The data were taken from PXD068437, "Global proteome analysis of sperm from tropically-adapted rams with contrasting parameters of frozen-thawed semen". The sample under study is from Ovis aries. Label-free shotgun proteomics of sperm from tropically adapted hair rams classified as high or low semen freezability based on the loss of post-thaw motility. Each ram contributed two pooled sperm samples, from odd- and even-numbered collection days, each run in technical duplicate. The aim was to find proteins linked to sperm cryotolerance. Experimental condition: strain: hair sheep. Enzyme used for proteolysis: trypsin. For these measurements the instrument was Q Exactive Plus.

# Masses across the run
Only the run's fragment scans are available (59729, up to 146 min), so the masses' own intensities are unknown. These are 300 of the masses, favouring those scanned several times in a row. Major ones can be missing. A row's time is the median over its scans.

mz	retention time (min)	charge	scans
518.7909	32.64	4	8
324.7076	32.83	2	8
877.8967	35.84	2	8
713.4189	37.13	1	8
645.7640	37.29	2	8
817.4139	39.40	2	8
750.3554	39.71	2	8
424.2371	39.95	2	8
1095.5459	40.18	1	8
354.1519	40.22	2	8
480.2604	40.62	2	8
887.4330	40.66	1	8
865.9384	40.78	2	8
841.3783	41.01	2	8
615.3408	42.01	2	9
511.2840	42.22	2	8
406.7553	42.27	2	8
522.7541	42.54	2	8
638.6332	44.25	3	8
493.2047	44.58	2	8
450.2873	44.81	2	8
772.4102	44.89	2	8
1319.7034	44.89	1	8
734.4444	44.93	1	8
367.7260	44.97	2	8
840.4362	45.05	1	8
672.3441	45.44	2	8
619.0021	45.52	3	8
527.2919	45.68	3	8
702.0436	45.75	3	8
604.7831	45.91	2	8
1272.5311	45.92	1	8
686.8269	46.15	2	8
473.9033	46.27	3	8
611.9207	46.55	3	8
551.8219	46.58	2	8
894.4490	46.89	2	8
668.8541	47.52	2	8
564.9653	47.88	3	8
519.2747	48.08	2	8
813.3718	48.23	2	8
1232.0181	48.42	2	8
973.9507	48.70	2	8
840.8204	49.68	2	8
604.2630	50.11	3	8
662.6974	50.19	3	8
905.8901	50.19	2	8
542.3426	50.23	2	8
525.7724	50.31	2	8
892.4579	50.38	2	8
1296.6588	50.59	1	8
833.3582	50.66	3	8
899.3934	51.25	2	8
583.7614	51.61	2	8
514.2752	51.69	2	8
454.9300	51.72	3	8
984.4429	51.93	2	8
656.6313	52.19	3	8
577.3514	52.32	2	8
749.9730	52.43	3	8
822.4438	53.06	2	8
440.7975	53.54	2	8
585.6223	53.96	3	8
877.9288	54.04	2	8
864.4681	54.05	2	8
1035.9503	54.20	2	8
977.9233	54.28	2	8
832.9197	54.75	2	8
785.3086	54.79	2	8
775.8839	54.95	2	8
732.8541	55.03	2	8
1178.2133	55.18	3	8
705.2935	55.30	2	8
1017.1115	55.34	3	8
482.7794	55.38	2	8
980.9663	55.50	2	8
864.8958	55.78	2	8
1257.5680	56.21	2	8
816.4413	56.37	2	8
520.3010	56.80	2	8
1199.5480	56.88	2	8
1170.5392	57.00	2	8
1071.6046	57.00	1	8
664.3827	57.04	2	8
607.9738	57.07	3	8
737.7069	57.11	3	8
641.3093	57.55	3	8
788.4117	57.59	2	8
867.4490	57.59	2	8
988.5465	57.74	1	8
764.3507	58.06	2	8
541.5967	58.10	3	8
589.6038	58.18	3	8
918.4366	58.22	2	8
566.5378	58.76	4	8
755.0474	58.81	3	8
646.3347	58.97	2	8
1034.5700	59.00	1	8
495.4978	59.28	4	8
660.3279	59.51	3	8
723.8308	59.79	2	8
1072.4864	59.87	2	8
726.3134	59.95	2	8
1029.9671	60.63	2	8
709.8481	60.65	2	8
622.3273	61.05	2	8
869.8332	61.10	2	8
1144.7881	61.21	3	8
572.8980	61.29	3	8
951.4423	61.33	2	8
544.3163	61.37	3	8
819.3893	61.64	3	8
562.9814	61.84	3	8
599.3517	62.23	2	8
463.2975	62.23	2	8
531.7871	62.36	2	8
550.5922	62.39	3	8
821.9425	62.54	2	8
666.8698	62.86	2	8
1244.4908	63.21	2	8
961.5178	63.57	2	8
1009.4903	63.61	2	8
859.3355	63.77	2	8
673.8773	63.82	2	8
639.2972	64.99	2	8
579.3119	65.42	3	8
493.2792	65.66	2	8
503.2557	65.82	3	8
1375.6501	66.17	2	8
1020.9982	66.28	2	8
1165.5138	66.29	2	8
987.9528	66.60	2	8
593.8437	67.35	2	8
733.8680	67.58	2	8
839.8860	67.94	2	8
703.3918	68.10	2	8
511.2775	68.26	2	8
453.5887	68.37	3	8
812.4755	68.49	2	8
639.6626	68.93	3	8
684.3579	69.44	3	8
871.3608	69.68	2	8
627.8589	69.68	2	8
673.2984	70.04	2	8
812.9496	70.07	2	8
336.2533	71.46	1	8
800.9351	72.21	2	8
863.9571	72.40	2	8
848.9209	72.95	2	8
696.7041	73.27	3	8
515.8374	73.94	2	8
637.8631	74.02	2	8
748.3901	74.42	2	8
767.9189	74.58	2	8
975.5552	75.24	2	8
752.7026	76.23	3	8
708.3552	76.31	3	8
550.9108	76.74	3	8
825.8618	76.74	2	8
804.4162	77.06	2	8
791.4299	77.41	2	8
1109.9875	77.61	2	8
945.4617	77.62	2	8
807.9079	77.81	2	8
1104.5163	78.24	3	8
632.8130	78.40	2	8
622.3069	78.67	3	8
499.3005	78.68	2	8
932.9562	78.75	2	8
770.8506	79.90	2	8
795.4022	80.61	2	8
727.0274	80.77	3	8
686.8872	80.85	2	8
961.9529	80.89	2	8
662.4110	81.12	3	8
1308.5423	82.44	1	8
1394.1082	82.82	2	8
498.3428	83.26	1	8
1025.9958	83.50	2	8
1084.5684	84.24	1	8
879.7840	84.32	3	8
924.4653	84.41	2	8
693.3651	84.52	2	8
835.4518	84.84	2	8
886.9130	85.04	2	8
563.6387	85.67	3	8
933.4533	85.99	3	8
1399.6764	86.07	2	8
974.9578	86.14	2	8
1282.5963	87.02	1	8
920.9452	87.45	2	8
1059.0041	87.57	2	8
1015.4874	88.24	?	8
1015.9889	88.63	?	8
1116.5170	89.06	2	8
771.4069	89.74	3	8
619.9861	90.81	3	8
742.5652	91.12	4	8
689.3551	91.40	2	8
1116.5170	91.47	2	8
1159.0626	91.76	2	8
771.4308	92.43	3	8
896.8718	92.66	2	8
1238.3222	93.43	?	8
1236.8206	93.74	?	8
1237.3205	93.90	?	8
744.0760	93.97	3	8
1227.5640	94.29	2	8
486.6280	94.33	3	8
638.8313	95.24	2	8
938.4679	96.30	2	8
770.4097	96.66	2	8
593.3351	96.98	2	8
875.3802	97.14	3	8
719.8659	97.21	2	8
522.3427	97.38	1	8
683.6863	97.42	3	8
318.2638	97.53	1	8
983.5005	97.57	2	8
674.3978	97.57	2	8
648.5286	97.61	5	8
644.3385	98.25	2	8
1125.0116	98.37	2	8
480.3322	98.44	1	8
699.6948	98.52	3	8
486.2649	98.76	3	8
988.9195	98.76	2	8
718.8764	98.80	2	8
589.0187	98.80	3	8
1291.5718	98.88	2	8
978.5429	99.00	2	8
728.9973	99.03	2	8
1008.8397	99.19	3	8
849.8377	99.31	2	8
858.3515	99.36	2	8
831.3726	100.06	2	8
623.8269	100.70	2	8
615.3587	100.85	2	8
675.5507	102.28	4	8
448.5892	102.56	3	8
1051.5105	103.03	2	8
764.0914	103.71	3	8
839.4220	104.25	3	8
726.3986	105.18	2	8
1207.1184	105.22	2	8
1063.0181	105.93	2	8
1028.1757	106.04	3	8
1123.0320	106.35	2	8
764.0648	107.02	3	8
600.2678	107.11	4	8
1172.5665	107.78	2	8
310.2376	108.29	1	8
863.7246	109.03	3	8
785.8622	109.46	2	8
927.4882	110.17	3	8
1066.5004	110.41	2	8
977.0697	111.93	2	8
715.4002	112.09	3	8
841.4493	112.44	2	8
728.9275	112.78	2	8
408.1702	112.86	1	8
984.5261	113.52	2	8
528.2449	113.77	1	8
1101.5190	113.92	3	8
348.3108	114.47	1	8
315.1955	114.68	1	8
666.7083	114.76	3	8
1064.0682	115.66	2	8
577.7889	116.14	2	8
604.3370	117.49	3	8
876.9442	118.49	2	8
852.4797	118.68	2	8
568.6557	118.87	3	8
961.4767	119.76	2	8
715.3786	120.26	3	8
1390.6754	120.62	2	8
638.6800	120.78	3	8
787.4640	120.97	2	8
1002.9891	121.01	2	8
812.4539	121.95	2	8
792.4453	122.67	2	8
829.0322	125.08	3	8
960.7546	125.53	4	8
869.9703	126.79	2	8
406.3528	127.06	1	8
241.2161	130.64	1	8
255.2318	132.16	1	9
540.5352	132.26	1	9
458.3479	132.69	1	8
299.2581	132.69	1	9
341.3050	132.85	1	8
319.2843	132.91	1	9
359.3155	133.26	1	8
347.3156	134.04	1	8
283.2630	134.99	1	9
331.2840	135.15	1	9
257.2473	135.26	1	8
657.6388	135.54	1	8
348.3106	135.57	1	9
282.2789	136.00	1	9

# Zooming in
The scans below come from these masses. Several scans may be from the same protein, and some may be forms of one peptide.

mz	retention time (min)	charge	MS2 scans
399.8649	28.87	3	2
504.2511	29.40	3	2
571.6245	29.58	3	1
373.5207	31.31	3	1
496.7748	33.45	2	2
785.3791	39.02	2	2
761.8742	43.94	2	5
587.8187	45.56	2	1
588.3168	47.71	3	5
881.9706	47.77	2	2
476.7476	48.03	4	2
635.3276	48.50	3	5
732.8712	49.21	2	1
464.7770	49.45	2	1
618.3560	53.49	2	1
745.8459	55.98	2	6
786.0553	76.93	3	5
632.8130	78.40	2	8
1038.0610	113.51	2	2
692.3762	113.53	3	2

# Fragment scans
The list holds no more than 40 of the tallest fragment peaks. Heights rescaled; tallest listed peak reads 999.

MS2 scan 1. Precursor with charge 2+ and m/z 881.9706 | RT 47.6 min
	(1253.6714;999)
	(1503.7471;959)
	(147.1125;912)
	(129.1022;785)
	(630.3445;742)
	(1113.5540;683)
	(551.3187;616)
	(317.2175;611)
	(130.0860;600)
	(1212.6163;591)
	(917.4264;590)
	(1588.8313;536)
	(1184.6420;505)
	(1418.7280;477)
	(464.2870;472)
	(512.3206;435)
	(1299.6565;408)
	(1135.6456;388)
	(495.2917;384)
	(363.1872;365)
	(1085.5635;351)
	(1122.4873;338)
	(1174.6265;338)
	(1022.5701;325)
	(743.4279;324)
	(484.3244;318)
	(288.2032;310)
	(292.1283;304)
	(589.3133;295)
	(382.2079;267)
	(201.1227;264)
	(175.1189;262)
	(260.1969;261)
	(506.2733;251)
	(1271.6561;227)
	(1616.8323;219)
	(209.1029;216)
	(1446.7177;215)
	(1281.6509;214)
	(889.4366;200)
Peak identities: 147.1125 = y1; 260.1969 = y2; 317.2175 = y3; 464.2870 = y4; 551.3187 = y5; 1174.6265 = y11; 201.1227 = b2; 589.3133 = b5; 917.4264 = b8; 1113.5540 = b10; 1212.6163 = b11; 1299.6565 = b12; 1446.7177 = b13; 1503.7471 = b14; 1616.8323 = b15; 129.1022 = y1-H2O; 130.0860 = y1-NH3; 1281.6509 = b12-H2O; 889.4366 = a8; 1085.5635 = a10; 1271.6561 = a12; 1418.7280 = a13; 1588.8313 = a15; 292.1283 = int. SFG
Top hit: VTMTRPC[+57.0215]APVVSFGIK - 0.99
From: Ciliary microtubule associated protein 1A (CIMAP1A, A0AC11C097)

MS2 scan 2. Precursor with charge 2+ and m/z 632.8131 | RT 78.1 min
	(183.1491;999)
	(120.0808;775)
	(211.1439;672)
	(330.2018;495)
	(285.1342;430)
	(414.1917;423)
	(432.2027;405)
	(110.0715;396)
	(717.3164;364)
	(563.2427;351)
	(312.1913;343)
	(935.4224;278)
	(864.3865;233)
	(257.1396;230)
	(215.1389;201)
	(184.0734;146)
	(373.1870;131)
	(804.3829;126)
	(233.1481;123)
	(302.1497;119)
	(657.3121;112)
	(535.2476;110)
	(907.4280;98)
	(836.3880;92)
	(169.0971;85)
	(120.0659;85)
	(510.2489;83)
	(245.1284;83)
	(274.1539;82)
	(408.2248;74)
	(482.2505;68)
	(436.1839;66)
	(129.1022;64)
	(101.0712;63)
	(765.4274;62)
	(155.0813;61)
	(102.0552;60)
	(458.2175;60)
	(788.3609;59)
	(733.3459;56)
Peak identities: 836.3880 = y7; 907.4280 = y8; 129.1022 = y1-H2O; 101.0712 = a2; 102.0552 = imm(E)
Top hit: AGKTAIMSEDNK - 0.55
From: Interferon-induced protein with tetratricopeptide repeats 3 (JEQ12_011481, A0A835ZVM1), if the peptide is right

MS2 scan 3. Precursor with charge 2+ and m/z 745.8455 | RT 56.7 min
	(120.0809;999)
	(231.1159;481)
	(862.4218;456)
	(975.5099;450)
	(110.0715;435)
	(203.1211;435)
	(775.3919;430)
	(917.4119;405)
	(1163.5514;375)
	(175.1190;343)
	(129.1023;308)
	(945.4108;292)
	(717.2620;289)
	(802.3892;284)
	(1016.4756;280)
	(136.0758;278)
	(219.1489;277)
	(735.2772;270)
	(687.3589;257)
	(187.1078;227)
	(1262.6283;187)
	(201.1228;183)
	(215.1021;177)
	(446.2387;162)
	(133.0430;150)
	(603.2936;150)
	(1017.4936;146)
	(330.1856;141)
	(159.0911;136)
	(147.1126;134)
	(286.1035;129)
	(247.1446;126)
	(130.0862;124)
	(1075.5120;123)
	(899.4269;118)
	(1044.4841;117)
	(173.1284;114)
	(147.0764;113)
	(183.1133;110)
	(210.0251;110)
Peak identities: 735.2772 = b6; 945.4108 = b8; 1044.4841 = b9; 215.1021 = y2-H2O; 717.2620 = b6-H2O; 110.0715 = imm(H); 136.0758 = imm(Y)
Top hit: HSDYMTPLVVDVD - 0.90
From: Ciliary microtubule associated protein 1A (CIMAP1A, A0AC11C097)

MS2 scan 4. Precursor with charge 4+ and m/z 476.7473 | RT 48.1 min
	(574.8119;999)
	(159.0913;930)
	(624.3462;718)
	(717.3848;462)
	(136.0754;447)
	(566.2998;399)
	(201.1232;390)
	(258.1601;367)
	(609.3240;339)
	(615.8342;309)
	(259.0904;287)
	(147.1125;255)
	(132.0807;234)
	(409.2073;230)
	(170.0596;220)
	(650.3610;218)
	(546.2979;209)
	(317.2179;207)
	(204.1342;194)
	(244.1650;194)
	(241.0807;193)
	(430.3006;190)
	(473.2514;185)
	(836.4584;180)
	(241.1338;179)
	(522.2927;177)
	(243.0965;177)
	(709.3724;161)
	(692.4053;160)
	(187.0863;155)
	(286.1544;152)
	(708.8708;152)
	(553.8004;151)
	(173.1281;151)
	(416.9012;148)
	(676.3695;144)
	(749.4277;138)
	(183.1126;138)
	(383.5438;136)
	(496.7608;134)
Peak identities: 546.2979 = y8++; 574.8119 = y9++; 383.5438 = y9+++; 624.3462 = y10++; 717.3848 = y11++; 243.0965 = b2; 566.2998 = y9-NH3++; 615.8342 = y10-NH3++; 708.8708 = y11-NH3++; 241.0807 = int. EE-H2O; 258.1601 = int. VW-CO; 259.0904 = int. EE; 286.1544 = int. VW; 159.0913 = imm(W); 709.3724 = y11-NH3++ isotope
Top hit: [+42.0106]-AEEVWVGSWRPHRPR - 0.90
From: Ciliary microtubule associated protein 1A (CIMAP1A, A0AC11C097)

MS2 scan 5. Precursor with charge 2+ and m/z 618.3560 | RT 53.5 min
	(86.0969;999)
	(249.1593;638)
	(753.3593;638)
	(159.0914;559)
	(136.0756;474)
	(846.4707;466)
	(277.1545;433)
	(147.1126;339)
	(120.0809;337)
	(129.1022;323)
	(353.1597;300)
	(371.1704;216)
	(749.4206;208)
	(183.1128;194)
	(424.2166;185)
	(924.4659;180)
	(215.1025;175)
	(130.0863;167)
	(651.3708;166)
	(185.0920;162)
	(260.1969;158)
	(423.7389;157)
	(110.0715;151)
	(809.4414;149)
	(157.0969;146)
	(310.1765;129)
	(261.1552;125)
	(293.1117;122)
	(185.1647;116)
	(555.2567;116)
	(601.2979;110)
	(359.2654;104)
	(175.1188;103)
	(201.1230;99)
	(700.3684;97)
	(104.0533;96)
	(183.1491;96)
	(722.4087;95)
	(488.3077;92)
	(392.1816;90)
Peak identities: 147.1126 = y1; 749.4206 = y7; 846.4707 = y8; 423.7389 = y8++; 277.1545 = b2; 129.1022 = y1-H2O; 130.0863 = y1-NH3; 249.1593 = a2; 601.2979 = int. PPTTGF; 86.0969 = imm(L/I); 120.0809 = imm(F); 136.0756 = imm(Y)
Top hit: YLIPPTTGFVK - 0.90
From: Ciliary microtubule associated protein 1A (CIMAP1A, A0AC11C097)

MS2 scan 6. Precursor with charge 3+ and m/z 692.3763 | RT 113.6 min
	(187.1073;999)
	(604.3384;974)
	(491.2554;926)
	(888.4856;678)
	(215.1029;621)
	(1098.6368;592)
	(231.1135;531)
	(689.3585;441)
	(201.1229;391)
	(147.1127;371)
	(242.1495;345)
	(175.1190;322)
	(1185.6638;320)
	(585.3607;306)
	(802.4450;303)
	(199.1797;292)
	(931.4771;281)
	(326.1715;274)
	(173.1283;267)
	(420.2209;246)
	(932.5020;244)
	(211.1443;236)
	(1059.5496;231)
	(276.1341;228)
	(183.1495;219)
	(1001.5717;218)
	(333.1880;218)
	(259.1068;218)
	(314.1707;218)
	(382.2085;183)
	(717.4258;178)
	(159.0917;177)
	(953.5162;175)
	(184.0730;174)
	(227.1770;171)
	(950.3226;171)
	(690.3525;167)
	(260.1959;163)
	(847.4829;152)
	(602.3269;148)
Peak identities: 175.1190 = y1; 333.1880 = y3; 420.2209 = y4; 491.2554 = y5; 604.3384 = y6; 717.4258 = y7; 888.4856 = y9; 1001.5717 = y10; 1098.6368 = y11; 1185.6638 = y12; 215.1029 = b2; 314.1707 = b3; 187.1073 = a2; 173.1283 = int. VT-CO; 183.1495 = int. PL-CO; 199.1797 = int. LL-CO; 201.1229 = int. VT; 211.1443 = int. PL; 227.1770 = int. LL; 242.1495 = int. LQ; 276.1341 = int. QF; 382.2085 = int. PLGN
Top hit: DVVTSLQFSPLGNLLASASR - 0.99
From: Polypeptide N-acetylgalactosaminyltransferase (JEQ12_014273, A0A836AGQ5)

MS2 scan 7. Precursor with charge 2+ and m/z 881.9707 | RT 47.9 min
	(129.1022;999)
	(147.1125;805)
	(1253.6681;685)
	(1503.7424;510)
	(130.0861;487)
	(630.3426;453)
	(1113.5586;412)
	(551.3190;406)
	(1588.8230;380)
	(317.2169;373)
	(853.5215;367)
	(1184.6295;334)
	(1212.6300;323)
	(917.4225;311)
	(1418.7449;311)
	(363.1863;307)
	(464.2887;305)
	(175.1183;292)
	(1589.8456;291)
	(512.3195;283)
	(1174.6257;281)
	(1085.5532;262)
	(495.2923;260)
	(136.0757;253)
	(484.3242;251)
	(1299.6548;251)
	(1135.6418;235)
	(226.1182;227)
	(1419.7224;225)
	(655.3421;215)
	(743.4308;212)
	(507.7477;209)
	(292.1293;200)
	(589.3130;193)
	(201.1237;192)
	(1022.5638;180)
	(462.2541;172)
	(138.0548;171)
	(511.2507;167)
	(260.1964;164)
Same precursor as scan 1 and at about the same time. Recurring here: scan 1's b12, b14, y1, y2, y3, y4, y5 and y11.
Peak identities: 147.1125 = y1; 260.1964 = y2; 317.2169 = y3; 464.2887 = y4; 551.3190 = y5; 1174.6257 = y11; 201.1237 = b2; 589.3130 = b5; 917.4225 = b8; 507.7477 = b9++; 1113.5586 = b10; 1212.6300 = b11; 1299.6548 = b12; 1503.7424 = b14; 129.1022 = y1-H2O; 130.0861 = y1-NH3; 1085.5532 = a10; 1184.6295 = a11; 292.1293 = int. SFG
Top hit: VTMTRPC[+57.0215]APVVSFGIK - 0.99
From: Ciliary microtubule associated protein 1A (CIMAP1A, A0AC11C097)

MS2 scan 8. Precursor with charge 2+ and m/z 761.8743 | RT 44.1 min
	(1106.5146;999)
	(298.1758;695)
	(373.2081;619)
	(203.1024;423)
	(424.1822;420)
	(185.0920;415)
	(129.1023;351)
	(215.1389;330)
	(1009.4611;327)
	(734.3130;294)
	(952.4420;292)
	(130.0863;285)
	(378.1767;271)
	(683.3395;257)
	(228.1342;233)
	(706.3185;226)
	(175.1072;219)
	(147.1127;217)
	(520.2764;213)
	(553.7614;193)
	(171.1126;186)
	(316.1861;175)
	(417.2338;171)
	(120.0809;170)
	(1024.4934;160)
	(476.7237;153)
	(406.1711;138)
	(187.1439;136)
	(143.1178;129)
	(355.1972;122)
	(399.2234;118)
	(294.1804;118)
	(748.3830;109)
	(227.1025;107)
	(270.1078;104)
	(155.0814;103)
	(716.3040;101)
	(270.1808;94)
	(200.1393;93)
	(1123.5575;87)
Peak identities: 147.1127 = y1; 373.2081 = y3; 520.2764 = y4; 683.3395 = y5; 952.4420 = y8; 476.7237 = y8++; 1009.4611 = y9; 1106.5146 = y10; 553.7614 = y10++; 203.1024 = b2; 316.1861 = b3; 417.2338 = b4; 129.1023 = y1-H2O; 130.0863 = y1-NH3; 355.1972 = y3-H2O; 185.0920 = b2-H2O; 298.1758 = b3-H2O; 399.2234 = b4-H2O; 175.1072 = a2; 155.0814 = int. PG; 187.1439 = int. TL-CO; 215.1389 = int. TL; 227.1025 = int. PE; 270.1078 = int. PGD; 424.1822 = int. PGPGD; 120.0809 = imm(F)
Top hit: TTLTPGPGDYFPEK - 0.99
From: Ciliary microtubule associated protein 1A (CIMAP1A, A0AC11C097)
Likely co-fragmented peptide: AVVQVFEGTSGIDAK [z=2] - 171.1126 = b2; 270.1808 = b3; 748.3830 = y8; 1024.4934 = y10; 1123.5575 = y11

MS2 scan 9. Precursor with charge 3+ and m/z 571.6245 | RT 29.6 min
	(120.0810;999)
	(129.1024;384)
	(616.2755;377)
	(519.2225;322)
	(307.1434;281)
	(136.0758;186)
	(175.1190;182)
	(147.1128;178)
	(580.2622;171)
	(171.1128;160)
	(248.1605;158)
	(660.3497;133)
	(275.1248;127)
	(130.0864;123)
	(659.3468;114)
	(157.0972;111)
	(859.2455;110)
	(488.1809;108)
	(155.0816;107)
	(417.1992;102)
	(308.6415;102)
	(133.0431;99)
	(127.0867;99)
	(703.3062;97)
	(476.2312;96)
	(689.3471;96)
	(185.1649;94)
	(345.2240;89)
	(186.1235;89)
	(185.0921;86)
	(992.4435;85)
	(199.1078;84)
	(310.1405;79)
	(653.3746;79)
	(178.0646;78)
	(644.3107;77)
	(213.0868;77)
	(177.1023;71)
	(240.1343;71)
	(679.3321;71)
Peak identities: 147.1128 = y1; 248.1605 = y2; 199.1078 = b2; 129.1024 = y1-H2O; 130.0864 = y1-NH3; 171.1128 = a2; 136.0758 = imm(Y)
Top hit: TPGPAAYHQTDVQVTK - 0.60
From: Ciliary microtubule associated protein 1A (CIMAP1A, A0AC11C097), if the peptide is right

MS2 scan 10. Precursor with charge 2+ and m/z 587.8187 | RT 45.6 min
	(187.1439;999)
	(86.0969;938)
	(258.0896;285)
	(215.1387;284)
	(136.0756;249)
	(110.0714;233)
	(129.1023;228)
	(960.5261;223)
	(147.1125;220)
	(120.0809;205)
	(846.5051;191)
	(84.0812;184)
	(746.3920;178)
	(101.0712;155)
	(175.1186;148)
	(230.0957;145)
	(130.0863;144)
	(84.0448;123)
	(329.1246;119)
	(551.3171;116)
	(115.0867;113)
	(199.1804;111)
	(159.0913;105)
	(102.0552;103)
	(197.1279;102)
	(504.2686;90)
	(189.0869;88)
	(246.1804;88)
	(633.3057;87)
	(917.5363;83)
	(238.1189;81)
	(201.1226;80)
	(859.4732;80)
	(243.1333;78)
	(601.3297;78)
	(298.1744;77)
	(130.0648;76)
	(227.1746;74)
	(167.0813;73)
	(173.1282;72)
Compared with scan 1, the neutral mass is about 588.30 Da lighter. Recurring here: scan 1's y1 and y5. Shifted by that mass: that scan's b8 to 329.1246 (b3 here).
Peak identities: 147.1125 = y1; 551.3171 = y5; 846.5051 = y8; 917.5363 = y9; 258.0896 = b2; 329.1246 = b3; 129.1023 = y1-H2O; 130.0863 = y1-NH3; 230.0957 = a2; 84.0812 = imm(K-NH3); 86.0969 = imm(L/I); 120.0809 = imm(F)
Top hit: PC[+57.0215]APVVSFGIK - 0.75
From: Ciliary microtubule associated protein 1A (CIMAP1A, A0AC11C097), if the peptide is right

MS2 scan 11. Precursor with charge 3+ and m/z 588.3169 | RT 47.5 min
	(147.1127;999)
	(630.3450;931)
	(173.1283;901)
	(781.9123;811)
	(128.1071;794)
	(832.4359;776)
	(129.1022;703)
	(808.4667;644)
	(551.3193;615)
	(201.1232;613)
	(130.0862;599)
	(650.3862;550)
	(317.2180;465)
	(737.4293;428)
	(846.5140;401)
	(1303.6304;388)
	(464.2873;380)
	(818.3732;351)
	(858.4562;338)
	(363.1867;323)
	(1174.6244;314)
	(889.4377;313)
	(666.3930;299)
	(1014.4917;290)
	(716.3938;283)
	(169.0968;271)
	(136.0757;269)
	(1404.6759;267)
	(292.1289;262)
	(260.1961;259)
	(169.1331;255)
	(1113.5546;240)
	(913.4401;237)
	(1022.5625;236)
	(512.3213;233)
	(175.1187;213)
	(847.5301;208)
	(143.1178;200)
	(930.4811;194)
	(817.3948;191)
The same neutral mass as scan 7, in a different charge state and at about the same time. Recurring here: that scan's b2, b10, y1, y2, y3, y4, y5 and y11.
Peak identities: 147.1127 = y1; 260.1961 = y2; 317.2180 = y3; 464.2873 = y4; 551.3193 = y5; 650.3862 = y6; 846.5140 = y8; 1174.6244 = y11; 716.3938 = y13++; 781.9123 = y14++; 832.4359 = y15++; 201.1232 = b2; 1014.4917 = b9; 1113.5546 = b10; 129.1022 = y1-H2O; 130.0862 = y1-NH3; 173.1283 = a2; 169.0968 = int. AP; 292.1289 = int. SFG
Top hit: VTMTRPC[+57.0215]APVVSFGIK - 0.99
From: Ciliary microtubule associated protein 1A (CIMAP1A, A0AC11C097)
Likely co-fragmented peptide: KGVNLPGAAVDLPAVSEK [z=3] - 363.1867 = y3; 512.3213 = b5; 630.3450 = y6; 666.3930 = b7; 737.4293 = b8; 808.4667 = b9; 858.4562 = y8; 1022.5625 = b11

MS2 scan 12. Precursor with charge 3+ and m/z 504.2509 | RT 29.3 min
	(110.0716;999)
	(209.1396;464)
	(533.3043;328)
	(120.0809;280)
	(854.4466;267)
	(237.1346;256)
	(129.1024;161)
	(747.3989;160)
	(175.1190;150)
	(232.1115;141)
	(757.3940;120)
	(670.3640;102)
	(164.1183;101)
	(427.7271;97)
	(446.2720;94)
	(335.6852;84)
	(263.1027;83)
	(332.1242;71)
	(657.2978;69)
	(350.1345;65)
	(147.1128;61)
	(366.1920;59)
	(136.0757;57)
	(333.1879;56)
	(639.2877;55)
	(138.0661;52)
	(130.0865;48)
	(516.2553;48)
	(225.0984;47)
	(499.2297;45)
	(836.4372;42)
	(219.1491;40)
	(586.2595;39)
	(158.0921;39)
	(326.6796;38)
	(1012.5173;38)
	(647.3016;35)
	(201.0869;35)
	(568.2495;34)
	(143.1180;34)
Peak identities: 175.1190 = y1; 333.1879 = y3; 446.2720 = y4; 533.3043 = y5; 670.3640 = y6; 335.6852 = y6++; 757.3940 = y7; 854.4466 = y8; 427.7271 = y8++; 1012.5173 = y10; 237.1346 = b2; 499.2297 = b4; 586.2595 = b5; 657.2978 = b6; 158.0921 = y1-NH3; 326.6796 = y6-H2O++; 836.4372 = y8-H2O; 366.1920 = b3-H2O; 568.2495 = b5-H2O; 639.2877 = b6-H2O; 209.1396 = a2; 225.0984 = int. SH; 263.1027 = int. FD; 332.1242 = int. FDS-H2O; 350.1345 = int. FDS; 110.0716 = imm(H); 120.0809 = imm(F)
Top hit: HVFDSAPSHSISAR - 0.99
From: Ciliary microtubule associated protein 1A (CIMAP1A, A0AC11C097)

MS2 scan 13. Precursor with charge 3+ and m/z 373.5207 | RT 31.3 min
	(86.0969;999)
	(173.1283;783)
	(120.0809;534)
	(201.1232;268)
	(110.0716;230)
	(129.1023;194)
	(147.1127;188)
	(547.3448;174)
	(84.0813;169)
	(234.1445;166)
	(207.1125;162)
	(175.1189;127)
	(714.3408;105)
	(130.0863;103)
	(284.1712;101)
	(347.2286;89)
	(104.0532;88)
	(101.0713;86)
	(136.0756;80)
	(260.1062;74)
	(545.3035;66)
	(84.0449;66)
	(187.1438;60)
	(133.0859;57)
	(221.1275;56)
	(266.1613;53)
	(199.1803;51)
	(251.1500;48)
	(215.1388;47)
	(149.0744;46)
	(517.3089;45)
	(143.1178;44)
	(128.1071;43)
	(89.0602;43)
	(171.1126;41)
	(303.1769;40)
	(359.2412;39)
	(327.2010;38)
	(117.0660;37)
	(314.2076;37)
Peak identities: 147.1127 = y1; 284.1712 = y2; 714.3408 = y6; 171.1126 = b2; 129.1023 = y1-H2O; 130.0863 = y1-NH3; 266.1613 = y2-H2O; 143.1178 = a2; 251.1500 = int. LH; 84.0813 = imm(K-NH3); 86.0969 = imm(L/I); 110.0716 = imm(H); 120.0809 = imm(F)
Top hit: LGSFSDDLHK - 0.90
From: Ciliary microtubule associated protein 1A (CIMAP1A, A0AC11C097)

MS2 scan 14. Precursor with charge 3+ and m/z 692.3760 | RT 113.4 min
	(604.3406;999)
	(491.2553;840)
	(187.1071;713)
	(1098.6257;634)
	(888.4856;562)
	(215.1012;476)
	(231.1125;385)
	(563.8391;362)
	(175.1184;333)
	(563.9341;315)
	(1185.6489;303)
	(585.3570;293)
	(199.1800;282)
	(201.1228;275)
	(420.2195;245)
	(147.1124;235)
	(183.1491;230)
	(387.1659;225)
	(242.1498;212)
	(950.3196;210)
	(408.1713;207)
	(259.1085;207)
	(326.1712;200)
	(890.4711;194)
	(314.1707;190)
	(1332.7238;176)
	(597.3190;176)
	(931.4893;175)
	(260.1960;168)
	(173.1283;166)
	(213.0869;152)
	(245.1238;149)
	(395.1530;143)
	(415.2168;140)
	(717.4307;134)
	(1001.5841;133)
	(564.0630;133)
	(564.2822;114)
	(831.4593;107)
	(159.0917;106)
The same precursor as scan 6 and at about the same time. The peaks in common include scan 6's y4, y5, y6, y7, y9, y10, y11 and y12.
Peak identities: 175.1184 = y1; 420.2195 = y4; 491.2553 = y5; 604.3406 = y6; 717.4307 = y7; 831.4593 = y8; 888.4856 = y9; 1001.5841 = y10; 1098.6257 = y11; 1185.6489 = y12; 1332.7238 = y13; 215.1012 = b2; 314.1707 = b3; 415.2168 = b4; 890.4711 = b8; 245.1238 = y2-NH3; 597.3190 = b6-H2O; 187.1071 = a2; 173.1283 = int. VT-CO; 201.1228 = int. VT; 242.1498 = int. LQ
Top hit: DVVTSLQFSPLGNLLASASR - 0.99
From: Polypeptide N-acetylgalactosaminyltransferase (JEQ12_014273, A0A836AGQ5)

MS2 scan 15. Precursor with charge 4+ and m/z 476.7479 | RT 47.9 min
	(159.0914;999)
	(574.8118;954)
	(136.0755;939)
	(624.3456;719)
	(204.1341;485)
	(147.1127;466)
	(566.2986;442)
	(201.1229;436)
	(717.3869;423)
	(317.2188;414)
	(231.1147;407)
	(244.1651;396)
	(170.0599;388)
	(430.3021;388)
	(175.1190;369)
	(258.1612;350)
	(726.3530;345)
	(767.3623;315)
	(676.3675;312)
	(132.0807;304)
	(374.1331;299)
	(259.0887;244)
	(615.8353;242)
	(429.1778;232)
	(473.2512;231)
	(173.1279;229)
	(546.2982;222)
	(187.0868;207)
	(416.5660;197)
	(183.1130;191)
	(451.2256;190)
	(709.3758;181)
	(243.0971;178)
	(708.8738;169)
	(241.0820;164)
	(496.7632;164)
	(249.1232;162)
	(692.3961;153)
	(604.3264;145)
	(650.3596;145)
The same precursor as scan 4 and at about the same time. Shared peaks include scan 4's b2, y8++, y9++, y10++ and y11++.
Peak identities: 175.1190 = y1; 546.2982 = y8++; 574.8118 = y9++; 624.3456 = y10++; 416.5660 = y10+++; 717.3869 = y11++; 243.0971 = b2; 566.2986 = y9-NH3++; 615.8353 = y10-NH3++; 708.8738 = y11-NH3++; 159.0914 = imm(W); 709.3758 = y11-NH3++ isotope
Top hit: [+42.0106]-AEEVWVGSWRPHRPR - 0.90
From: Ciliary microtubule associated protein 1A (CIMAP1A, A0AC11C097)

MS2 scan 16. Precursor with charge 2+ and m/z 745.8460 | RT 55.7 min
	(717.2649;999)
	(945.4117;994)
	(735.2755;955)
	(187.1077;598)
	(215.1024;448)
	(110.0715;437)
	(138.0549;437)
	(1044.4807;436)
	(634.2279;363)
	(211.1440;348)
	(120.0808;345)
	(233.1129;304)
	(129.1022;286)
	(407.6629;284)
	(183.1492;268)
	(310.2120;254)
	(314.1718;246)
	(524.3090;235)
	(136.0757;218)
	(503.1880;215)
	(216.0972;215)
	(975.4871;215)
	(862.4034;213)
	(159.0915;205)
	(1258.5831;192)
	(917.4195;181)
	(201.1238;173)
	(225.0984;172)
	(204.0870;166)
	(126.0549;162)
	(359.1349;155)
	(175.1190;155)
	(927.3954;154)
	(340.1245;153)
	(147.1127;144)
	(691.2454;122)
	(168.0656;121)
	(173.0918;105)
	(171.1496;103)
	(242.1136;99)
Same precursor as scan 3. The peaks in common include that scan's b6, b8 and b9.
Peak identities: 233.1129 = y2; 225.0984 = b2; 340.1245 = b3; 503.1880 = b4; 634.2279 = b5; 735.2755 = b6; 945.4117 = b8; 1044.4807 = b9; 1258.5831 = b11; 215.1024 = y2-H2O; 717.2649 = b6-H2O; 359.1349 = b6-H2O++; 407.6629 = b7-H2O++; 927.3954 = b8-H2O; 917.4195 = a8; 183.1492 = int. PL-CO; 211.1440 = int. PL; 310.2120 = int. PLV; 314.1718 = int. VVD; 524.3090 = int. PLVVD; 110.0715 = imm(H); 136.0757 = imm(Y)
Top hit: HSDYMTPLVVDVD - 0.99
From: Ciliary microtubule associated protein 1A (CIMAP1A, A0AC11C097)

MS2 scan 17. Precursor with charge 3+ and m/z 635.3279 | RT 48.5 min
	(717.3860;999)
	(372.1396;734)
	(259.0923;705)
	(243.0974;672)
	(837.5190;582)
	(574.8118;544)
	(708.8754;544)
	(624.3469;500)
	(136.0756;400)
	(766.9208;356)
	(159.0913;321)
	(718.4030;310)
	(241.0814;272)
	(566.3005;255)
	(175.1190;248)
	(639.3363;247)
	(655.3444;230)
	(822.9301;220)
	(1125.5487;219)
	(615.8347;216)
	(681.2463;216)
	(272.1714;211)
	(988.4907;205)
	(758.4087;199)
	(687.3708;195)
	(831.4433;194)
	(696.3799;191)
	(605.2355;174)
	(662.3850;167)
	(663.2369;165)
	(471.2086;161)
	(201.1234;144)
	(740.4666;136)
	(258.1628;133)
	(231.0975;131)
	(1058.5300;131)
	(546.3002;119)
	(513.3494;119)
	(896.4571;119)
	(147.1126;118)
The same neutral mass as scan 15, at another charge. The peaks in common include that scan's b2, y1, y8++, y9++, y10++ and y11++.
Peak identities: 175.1190 = y1; 272.1714 = y2; 662.3850 = y5; 546.3002 = y8++; 574.8118 = y9++; 624.3469 = y10++; 717.3860 = y11++; 766.9208 = y12++; 831.4433 = y13++; 243.0974 = b2; 372.1396 = b3; 471.2086 = b4; 566.3005 = y9-NH3++; 615.8347 = y10-NH3++; 708.8754 = y11-NH3++; 758.4087 = y12-NH3++; 822.9301 = y13-NH3++; 231.0975 = int. EE-CO; 241.0814 = int. EE-H2O; 259.0923 = int. EE; 159.0913 = imm(W)
Top hit: [+42.0106]-AEEVWVGSWRPHRPR - 0.99
From: Ciliary microtubule associated protein 1A (CIMAP1A, A0AC11C097)

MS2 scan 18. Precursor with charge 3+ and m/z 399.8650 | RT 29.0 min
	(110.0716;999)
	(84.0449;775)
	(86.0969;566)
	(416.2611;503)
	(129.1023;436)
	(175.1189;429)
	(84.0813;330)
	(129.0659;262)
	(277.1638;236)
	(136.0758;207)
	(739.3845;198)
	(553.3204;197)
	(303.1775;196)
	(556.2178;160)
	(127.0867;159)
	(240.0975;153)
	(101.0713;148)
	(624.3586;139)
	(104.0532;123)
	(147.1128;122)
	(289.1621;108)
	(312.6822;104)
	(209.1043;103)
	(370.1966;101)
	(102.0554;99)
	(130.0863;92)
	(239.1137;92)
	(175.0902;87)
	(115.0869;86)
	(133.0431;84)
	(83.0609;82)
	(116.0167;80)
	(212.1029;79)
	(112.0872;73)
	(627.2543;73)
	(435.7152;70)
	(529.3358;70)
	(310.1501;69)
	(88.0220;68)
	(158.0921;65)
Peak identities: -
Top hit: unidentified

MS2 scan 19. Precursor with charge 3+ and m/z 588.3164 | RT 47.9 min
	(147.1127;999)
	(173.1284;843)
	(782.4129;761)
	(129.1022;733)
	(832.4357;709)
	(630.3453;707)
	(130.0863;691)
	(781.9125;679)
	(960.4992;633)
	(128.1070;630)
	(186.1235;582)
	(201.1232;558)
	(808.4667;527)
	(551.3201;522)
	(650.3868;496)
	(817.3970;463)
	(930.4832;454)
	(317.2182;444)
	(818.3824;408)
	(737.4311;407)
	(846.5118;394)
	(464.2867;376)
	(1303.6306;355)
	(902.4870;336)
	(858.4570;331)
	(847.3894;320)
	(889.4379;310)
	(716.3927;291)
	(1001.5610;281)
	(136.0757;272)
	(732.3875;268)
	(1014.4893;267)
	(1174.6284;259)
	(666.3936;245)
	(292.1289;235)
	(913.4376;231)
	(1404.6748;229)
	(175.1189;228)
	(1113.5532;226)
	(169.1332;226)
Same neutral mass as scan 7, at another charge and at about the same time. The peaks in common include scan 7's b2, b10, y1, y3, y4, y5 and y11.
Peak identities: 147.1127 = y1; 317.2182 = y3; 464.2867 = y4; 551.3201 = y5; 650.3868 = y6; 846.5118 = y8; 1174.6284 = y11; 716.3927 = y13++; 781.9125 = y14++; 832.4357 = y15++; 201.1232 = b2; 1014.4893 = b9; 1113.5532 = b10; 129.1022 = y1-H2O; 130.0863 = y1-NH3; 173.1284 = a2; 292.1289 = int. SFG; 782.4129 = y14++ isotope
Top hit: VTMTRPC[+57.0215]APVVSFGIK - 0.99
From: Ciliary microtubule associated protein 1A (CIMAP1A, A0AC11C097)
Likely co-fragmented peptide: KGVNLPGAAVDLPAVSEK [z=3] - 186.1235 = b2; 630.3453 = y6; 666.3936 = b7; 737.4311 = b8; 808.4667 = b9; 858.4570 = y8

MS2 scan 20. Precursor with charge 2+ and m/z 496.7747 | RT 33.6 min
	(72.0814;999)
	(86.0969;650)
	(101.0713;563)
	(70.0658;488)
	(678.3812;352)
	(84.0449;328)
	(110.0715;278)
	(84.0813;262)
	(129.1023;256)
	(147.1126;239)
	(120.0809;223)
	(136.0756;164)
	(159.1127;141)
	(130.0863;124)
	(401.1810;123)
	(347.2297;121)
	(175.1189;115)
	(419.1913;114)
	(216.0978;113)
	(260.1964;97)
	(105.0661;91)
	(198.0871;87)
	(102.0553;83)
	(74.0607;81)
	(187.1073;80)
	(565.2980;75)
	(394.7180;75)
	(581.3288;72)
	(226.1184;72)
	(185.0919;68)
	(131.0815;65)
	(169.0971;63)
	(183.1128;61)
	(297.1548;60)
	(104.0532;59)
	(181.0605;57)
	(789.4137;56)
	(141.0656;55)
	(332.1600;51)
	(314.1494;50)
Peak identities: 147.1126 = y1; 260.1964 = y2; 347.2297 = y3; 581.3288 = y5; 678.3812 = y6; 187.1073 = b2; 129.1023 = y1-H2O; 130.0863 = y1-NH3; 789.4137 = y7-NH3; 394.7180 = y7-H2O++; 169.0971 = b2-H2O; 297.1548 = b3-H2O; 159.1127 = a2; 185.0919 = int. PS; 198.0871 = int. SQ-H2O; 216.0978 = int. SQ; 226.1184 = int. QP; 314.1494 = int. PSF-H2O; 332.1600 = int. PSF; 419.1913 = int. PSFS; 70.0658 = imm(P); 72.0814 = imm(V); 84.0449 = imm(Q-NH3); 84.0813 = imm(K-NH3); 86.0969 = imm(L/I); 101.0713 = imm(Q); 120.0809 = imm(F)
Top hit: VSQPSFSIK - 0.99
From: Ciliary microtubule associated protein 1A (CIMAP1A, A0AC11C097)

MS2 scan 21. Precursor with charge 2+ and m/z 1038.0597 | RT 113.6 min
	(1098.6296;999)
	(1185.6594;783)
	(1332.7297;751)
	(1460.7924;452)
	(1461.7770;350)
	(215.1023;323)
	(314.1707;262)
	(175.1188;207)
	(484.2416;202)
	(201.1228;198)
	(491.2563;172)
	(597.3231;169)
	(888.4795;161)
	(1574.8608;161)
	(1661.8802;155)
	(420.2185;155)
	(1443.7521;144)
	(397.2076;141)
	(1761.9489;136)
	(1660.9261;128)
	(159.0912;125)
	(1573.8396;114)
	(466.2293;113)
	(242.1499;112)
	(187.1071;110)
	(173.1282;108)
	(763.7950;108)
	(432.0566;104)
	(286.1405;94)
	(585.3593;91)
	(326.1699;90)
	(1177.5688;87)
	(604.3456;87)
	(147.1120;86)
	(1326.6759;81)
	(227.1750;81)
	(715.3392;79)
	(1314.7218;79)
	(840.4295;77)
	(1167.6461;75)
The same neutral mass as scan 14, at another charge and at about the same time. Shared peaks include scan 14's y1, y4, y5, y6, y9, y11, y12 and y13.
Peak identities: 175.1188 = y1; 420.2185 = y4; 491.2563 = y5; 604.3456 = y6; 888.4795 = y9; 1098.6296 = y11; 1185.6594 = y12; 1332.7297 = y13; 1460.7924 = y14; 1660.9261 = y16; 1761.9489 = y17; 215.1023 = b2; 314.1707 = b3; 1167.6461 = y12-H2O; 1314.7218 = y13-H2O; 1443.7521 = y14-NH3; 397.2076 = b4-H2O; 484.2416 = b5-H2O; 597.3231 = b6-H2O; 187.1071 = a2; 173.1282 = int. VT-CO; 201.1228 = int. VT; 227.1750 = int. LL; 242.1499 = int. LQ
Top hit: DVVTSLQFSPLGNLLASASR - 0.99
From: Polypeptide N-acetylgalactosaminyltransferase (JEQ12_014273, A0A836AGQ5)

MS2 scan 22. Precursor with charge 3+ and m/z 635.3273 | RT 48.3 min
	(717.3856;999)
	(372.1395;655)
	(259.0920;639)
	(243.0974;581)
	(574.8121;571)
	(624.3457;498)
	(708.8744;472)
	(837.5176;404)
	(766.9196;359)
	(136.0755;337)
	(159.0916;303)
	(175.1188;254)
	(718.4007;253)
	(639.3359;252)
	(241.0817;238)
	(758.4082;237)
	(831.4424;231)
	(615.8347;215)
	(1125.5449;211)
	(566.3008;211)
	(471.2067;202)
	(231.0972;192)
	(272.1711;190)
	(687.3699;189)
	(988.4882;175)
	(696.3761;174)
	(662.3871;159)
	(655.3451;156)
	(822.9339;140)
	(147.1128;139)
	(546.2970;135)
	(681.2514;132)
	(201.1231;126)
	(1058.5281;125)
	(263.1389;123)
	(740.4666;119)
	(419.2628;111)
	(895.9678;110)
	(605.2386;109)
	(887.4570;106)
The same neutral mass as scan 4, in a different charge state and at about the same time. Recurring here: that scan's b2, y8++, y9++, y10++ and y11++.
Peak identities: 175.1188 = y1; 272.1711 = y2; 662.3871 = y5; 546.2970 = y8++; 574.8121 = y9++; 624.3457 = y10++; 717.3856 = y11++; 766.9196 = y12++; 831.4424 = y13++; 895.9678 = y14++; 243.0974 = b2; 372.1395 = b3; 471.2067 = b4; 566.3008 = y9-NH3++; 615.8347 = y10-NH3++; 708.8744 = y11-NH3++; 758.4082 = y12-NH3++; 822.9339 = y13-NH3++; 887.4570 = y14-NH3++; 231.0972 = int. EE-CO; 241.0817 = int. EE-H2O; 259.0920 = int. EE; 159.0916 = imm(W)
Top hit: [+42.0106]-AEEVWVGSWRPHRPR - 0.99
From: Ciliary microtubule associated protein 1A (CIMAP1A, A0AC11C097)

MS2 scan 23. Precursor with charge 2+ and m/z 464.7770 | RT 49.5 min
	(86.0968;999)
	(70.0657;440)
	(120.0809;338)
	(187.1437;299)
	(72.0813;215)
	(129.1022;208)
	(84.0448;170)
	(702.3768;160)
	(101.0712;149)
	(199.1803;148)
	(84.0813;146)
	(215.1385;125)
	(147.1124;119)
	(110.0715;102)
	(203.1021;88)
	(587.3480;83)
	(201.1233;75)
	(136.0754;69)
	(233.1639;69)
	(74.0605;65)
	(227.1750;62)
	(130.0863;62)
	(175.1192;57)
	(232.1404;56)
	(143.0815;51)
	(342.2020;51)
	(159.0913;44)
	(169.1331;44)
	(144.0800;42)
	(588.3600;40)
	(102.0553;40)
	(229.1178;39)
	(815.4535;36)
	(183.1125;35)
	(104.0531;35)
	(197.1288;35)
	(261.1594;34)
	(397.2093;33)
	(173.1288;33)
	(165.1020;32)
Peak identities: 175.1192 = y1; 232.1404 = y2; 587.3480 = y5; 702.3768 = y6; 815.4535 = y7; 227.1750 = b2; 342.2020 = b3; 199.1803 = a2; 84.0448 = imm(E-H2O); 86.0968 = imm(L/I); 102.0553 = imm(E)
Top hit: ILDLLEGR - 0.99
From: Polypeptide N-acetylgalactosaminyltransferase (JEQ12_014273, A0A836AGQ5)

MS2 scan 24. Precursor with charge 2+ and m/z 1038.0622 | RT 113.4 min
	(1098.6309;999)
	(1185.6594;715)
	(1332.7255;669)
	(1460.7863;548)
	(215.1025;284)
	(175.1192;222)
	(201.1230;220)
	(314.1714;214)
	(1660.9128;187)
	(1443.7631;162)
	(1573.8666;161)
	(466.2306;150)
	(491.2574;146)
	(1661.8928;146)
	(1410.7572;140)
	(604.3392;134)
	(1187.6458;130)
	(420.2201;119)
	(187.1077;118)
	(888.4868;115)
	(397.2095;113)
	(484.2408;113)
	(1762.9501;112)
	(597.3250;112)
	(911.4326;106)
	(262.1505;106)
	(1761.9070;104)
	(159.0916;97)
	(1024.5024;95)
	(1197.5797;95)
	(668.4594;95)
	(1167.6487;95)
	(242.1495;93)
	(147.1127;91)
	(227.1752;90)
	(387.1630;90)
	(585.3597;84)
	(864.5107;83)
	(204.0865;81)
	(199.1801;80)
Same neutral mass as scan 6, at another charge and at about the same time. Recurring here: scan 6's b3, y1, y4, y5, y6, y9, y11 and y12.
Peak identities: 175.1192 = y1; 262.1505 = y2; 420.2201 = y4; 491.2574 = y5; 604.3392 = y6; 888.4868 = y9; 1098.6309 = y11; 1185.6594 = y12; 1332.7255 = y13; 1460.7863 = y14; 1573.8666 = y15; 1660.9128 = y16; 215.1025 = b2; 314.1714 = b3; 1167.6487 = y12-H2O; 1443.7631 = y14-NH3; 397.2095 = b4-H2O; 484.2408 = b5-H2O; 597.3250 = b6-H2O; 187.1077 = a2; 199.1801 = int. LL-CO; 201.1230 = int. VT; 227.1752 = int. LL; 242.1495 = int. LQ
Top hit: DVVTSLQFSPLGNLLASASR - 0.99
From: Polypeptide N-acetylgalactosaminyltransferase (JEQ12_014273, A0A836AGQ5)

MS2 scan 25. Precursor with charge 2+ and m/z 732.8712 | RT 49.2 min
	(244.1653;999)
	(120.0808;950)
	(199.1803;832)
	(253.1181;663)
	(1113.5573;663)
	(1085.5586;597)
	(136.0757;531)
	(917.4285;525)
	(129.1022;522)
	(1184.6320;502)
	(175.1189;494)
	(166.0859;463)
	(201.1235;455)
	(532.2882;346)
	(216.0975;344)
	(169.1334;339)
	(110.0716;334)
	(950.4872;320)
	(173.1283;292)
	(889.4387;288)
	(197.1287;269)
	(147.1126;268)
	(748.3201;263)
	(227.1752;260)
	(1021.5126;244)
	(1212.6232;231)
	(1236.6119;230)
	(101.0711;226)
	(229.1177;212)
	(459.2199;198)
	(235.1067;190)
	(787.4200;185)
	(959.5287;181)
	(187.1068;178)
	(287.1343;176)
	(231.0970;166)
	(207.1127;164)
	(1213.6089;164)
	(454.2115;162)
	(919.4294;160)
Compared with scan 1, this peptide measures about 298.20 Da lighter. The peaks in common include scan 1's b2, b8, b10 and b11. Moved by the same mass: that scan's y4 to 166.0859 (y1 here), y5 to 253.1181 (y2 here).
Peak identities: 166.0859 = y1; 253.1181 = y2; 201.1235 = b2; 917.4285 = b8; 459.2199 = b8++; 1113.5573 = b10; 1212.6232 = b11; 235.1067 = y2-H2O; 173.1283 = a2; 889.4387 = a8; 1085.5586 = a10; 1184.6320 = a11; 120.0808 = imm(F)
Top hit: VTMTRPC[+57.0215]APVVSF - 0.90
From: Ciliary microtubule associated protein 1A (CIMAP1A, A0AC11C097)

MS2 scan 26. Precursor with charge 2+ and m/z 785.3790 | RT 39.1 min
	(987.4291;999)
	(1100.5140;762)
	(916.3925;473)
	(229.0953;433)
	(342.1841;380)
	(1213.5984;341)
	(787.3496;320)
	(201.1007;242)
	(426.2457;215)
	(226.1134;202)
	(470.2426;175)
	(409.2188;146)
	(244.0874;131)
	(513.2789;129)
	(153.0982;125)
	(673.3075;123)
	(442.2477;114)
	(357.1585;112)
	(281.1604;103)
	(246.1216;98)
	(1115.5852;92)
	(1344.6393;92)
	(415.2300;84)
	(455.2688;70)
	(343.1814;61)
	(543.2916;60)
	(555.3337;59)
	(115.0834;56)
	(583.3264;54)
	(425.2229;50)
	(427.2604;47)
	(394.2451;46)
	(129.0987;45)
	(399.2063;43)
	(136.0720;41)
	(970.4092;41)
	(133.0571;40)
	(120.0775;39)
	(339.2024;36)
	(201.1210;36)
Peak identities: 426.2457 = y4; 513.2789 = y5; 673.3075 = y6; 787.3496 = y7; 916.3925 = y8; 987.4291 = y9; 1100.5140 = y10; 1213.5984 = y11; 1344.6393 = y12; 357.1585 = b4; 470.2426 = b5; 583.3264 = b6; 409.2188 = y4-NH3; 970.4092 = y9-NH3; 442.2477 = a5; 555.3337 = a6; 342.1841 = int. PML; 455.2688 = int. PMLL
Top hit: GAPMLLAENC[+57.0215]SPGPR - 0.99
From: Ciliary microtubule associated protein 1A (CIMAP1A, A0AC11C097)

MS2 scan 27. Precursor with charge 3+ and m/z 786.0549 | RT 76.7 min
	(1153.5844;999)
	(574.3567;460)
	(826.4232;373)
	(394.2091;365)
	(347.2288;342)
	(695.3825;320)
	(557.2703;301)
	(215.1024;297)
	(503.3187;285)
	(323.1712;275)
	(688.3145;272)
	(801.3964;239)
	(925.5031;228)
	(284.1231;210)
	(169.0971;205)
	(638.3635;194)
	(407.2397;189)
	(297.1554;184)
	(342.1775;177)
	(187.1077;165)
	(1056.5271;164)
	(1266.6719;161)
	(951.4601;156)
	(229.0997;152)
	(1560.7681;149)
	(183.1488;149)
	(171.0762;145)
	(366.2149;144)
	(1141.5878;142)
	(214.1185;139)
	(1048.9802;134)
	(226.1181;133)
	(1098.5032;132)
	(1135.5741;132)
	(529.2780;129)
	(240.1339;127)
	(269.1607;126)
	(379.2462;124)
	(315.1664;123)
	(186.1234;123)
Peak identities: 638.3635 = y6; 695.3825 = y7; 826.4232 = y8; 925.5031 = y9; 1056.5271 = y10; 1153.5844 = y11; 1266.6719 = y12; 1560.7681 = y14; 215.1024 = b2; 186.1234 = y2-H2O; 1135.5741 = y11-H2O; 284.1231 = b3-H2O; 187.1077 = a2; 226.1181 = int. GPA; 240.1339 = int. PAA; 297.1554 = int. GPAA; 323.1712 = int. PGPA; 394.2091 = int. PGPAA; 557.2703 = int. PGPAAY
Top hit: VDSTPGPAAYMLPMVMGPHTVGK - 0.90
From: Ciliary microtubule associated protein 1A (CIMAP1A, A0AC11C097)

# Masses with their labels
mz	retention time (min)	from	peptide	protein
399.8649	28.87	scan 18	unlabelled	-
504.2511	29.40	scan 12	HVFDSAPSHSISAR	CIMAP1A
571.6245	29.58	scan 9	TPGPAAYHQTDVQVTK (uncertain)	CIMAP1A, if the peptide is right
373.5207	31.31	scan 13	LGSFSDDLHK	CIMAP1A
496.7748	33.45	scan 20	VSQPSFSIK	CIMAP1A
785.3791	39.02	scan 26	GAPMLLAENC[+57.0215]SPGPR	CIMAP1A
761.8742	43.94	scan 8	TTLTPGPGDYFPEK	CIMAP1A
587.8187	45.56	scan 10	PC[+57.0215]APVVSFGIK (uncertain)	CIMAP1A, if the peptide is right
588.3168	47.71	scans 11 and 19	VTMTRPC[+57.0215]APVVSFGIK	CIMAP1A
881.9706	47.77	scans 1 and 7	VTMTRPC[+57.0215]APVVSFGIK	CIMAP1A
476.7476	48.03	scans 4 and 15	[+42.0106]-AEEVWVGSWRPHRPR	CIMAP1A
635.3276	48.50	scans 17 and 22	[+42.0106]-AEEVWVGSWRPHRPR	CIMAP1A
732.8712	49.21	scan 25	VTMTRPC[+57.0215]APVVSF	CIMAP1A
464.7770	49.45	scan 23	ILDLLEGR	Polypeptide N-acetylgalactosaminyltransferase (A0A836AGQ5)
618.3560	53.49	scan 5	YLIPPTTGFVK	CIMAP1A
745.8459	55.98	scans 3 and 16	HSDYMTPLVVDVD	CIMAP1A
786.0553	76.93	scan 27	VDSTPGPAAYMLPMVMGPHTVGK	CIMAP1A
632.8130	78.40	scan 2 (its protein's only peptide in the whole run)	AGKTAIMSEDNK (uncertain)	Interferon-induced protein with tetratricopeptide repeats 3 (A0A835ZVM1), if the peptide is right (rests on one peptide)
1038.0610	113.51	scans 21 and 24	DVVTSLQFSPLGNLLASASR	Polypeptide N-acetylgalactosaminyltransferase (A0A836AGQ5)
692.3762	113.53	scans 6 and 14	DVVTSLQFSPLGNLLASASR	Polypeptide N-acetylgalactosaminyltransferase (A0A836AGQ5)

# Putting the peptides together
- Scans 1, 3, 4, 5, 7, 8, 11, 12, 13, 15, 16, 17, 19, 20, 22, 25, 26 and 27: 11 peptides of Ciliary microtubule associated protein 1A (CIMAP1A, A0AC11C097). These scans cover residues 2-16, 30-40, 55-69, 97-110, 114-127, 133-164, 169-178 and 226-254 of its 254 residues. Scans 9 and 10 may belong here too.
- Scans 6, 14, 21, 23 and 24: 2 peptides of Polypeptide N-acetylgalactosaminyltransferase (JEQ12_014273, A0A836AGQ5). These scans cover residues 540-559 and 733-740 of its 867 residues.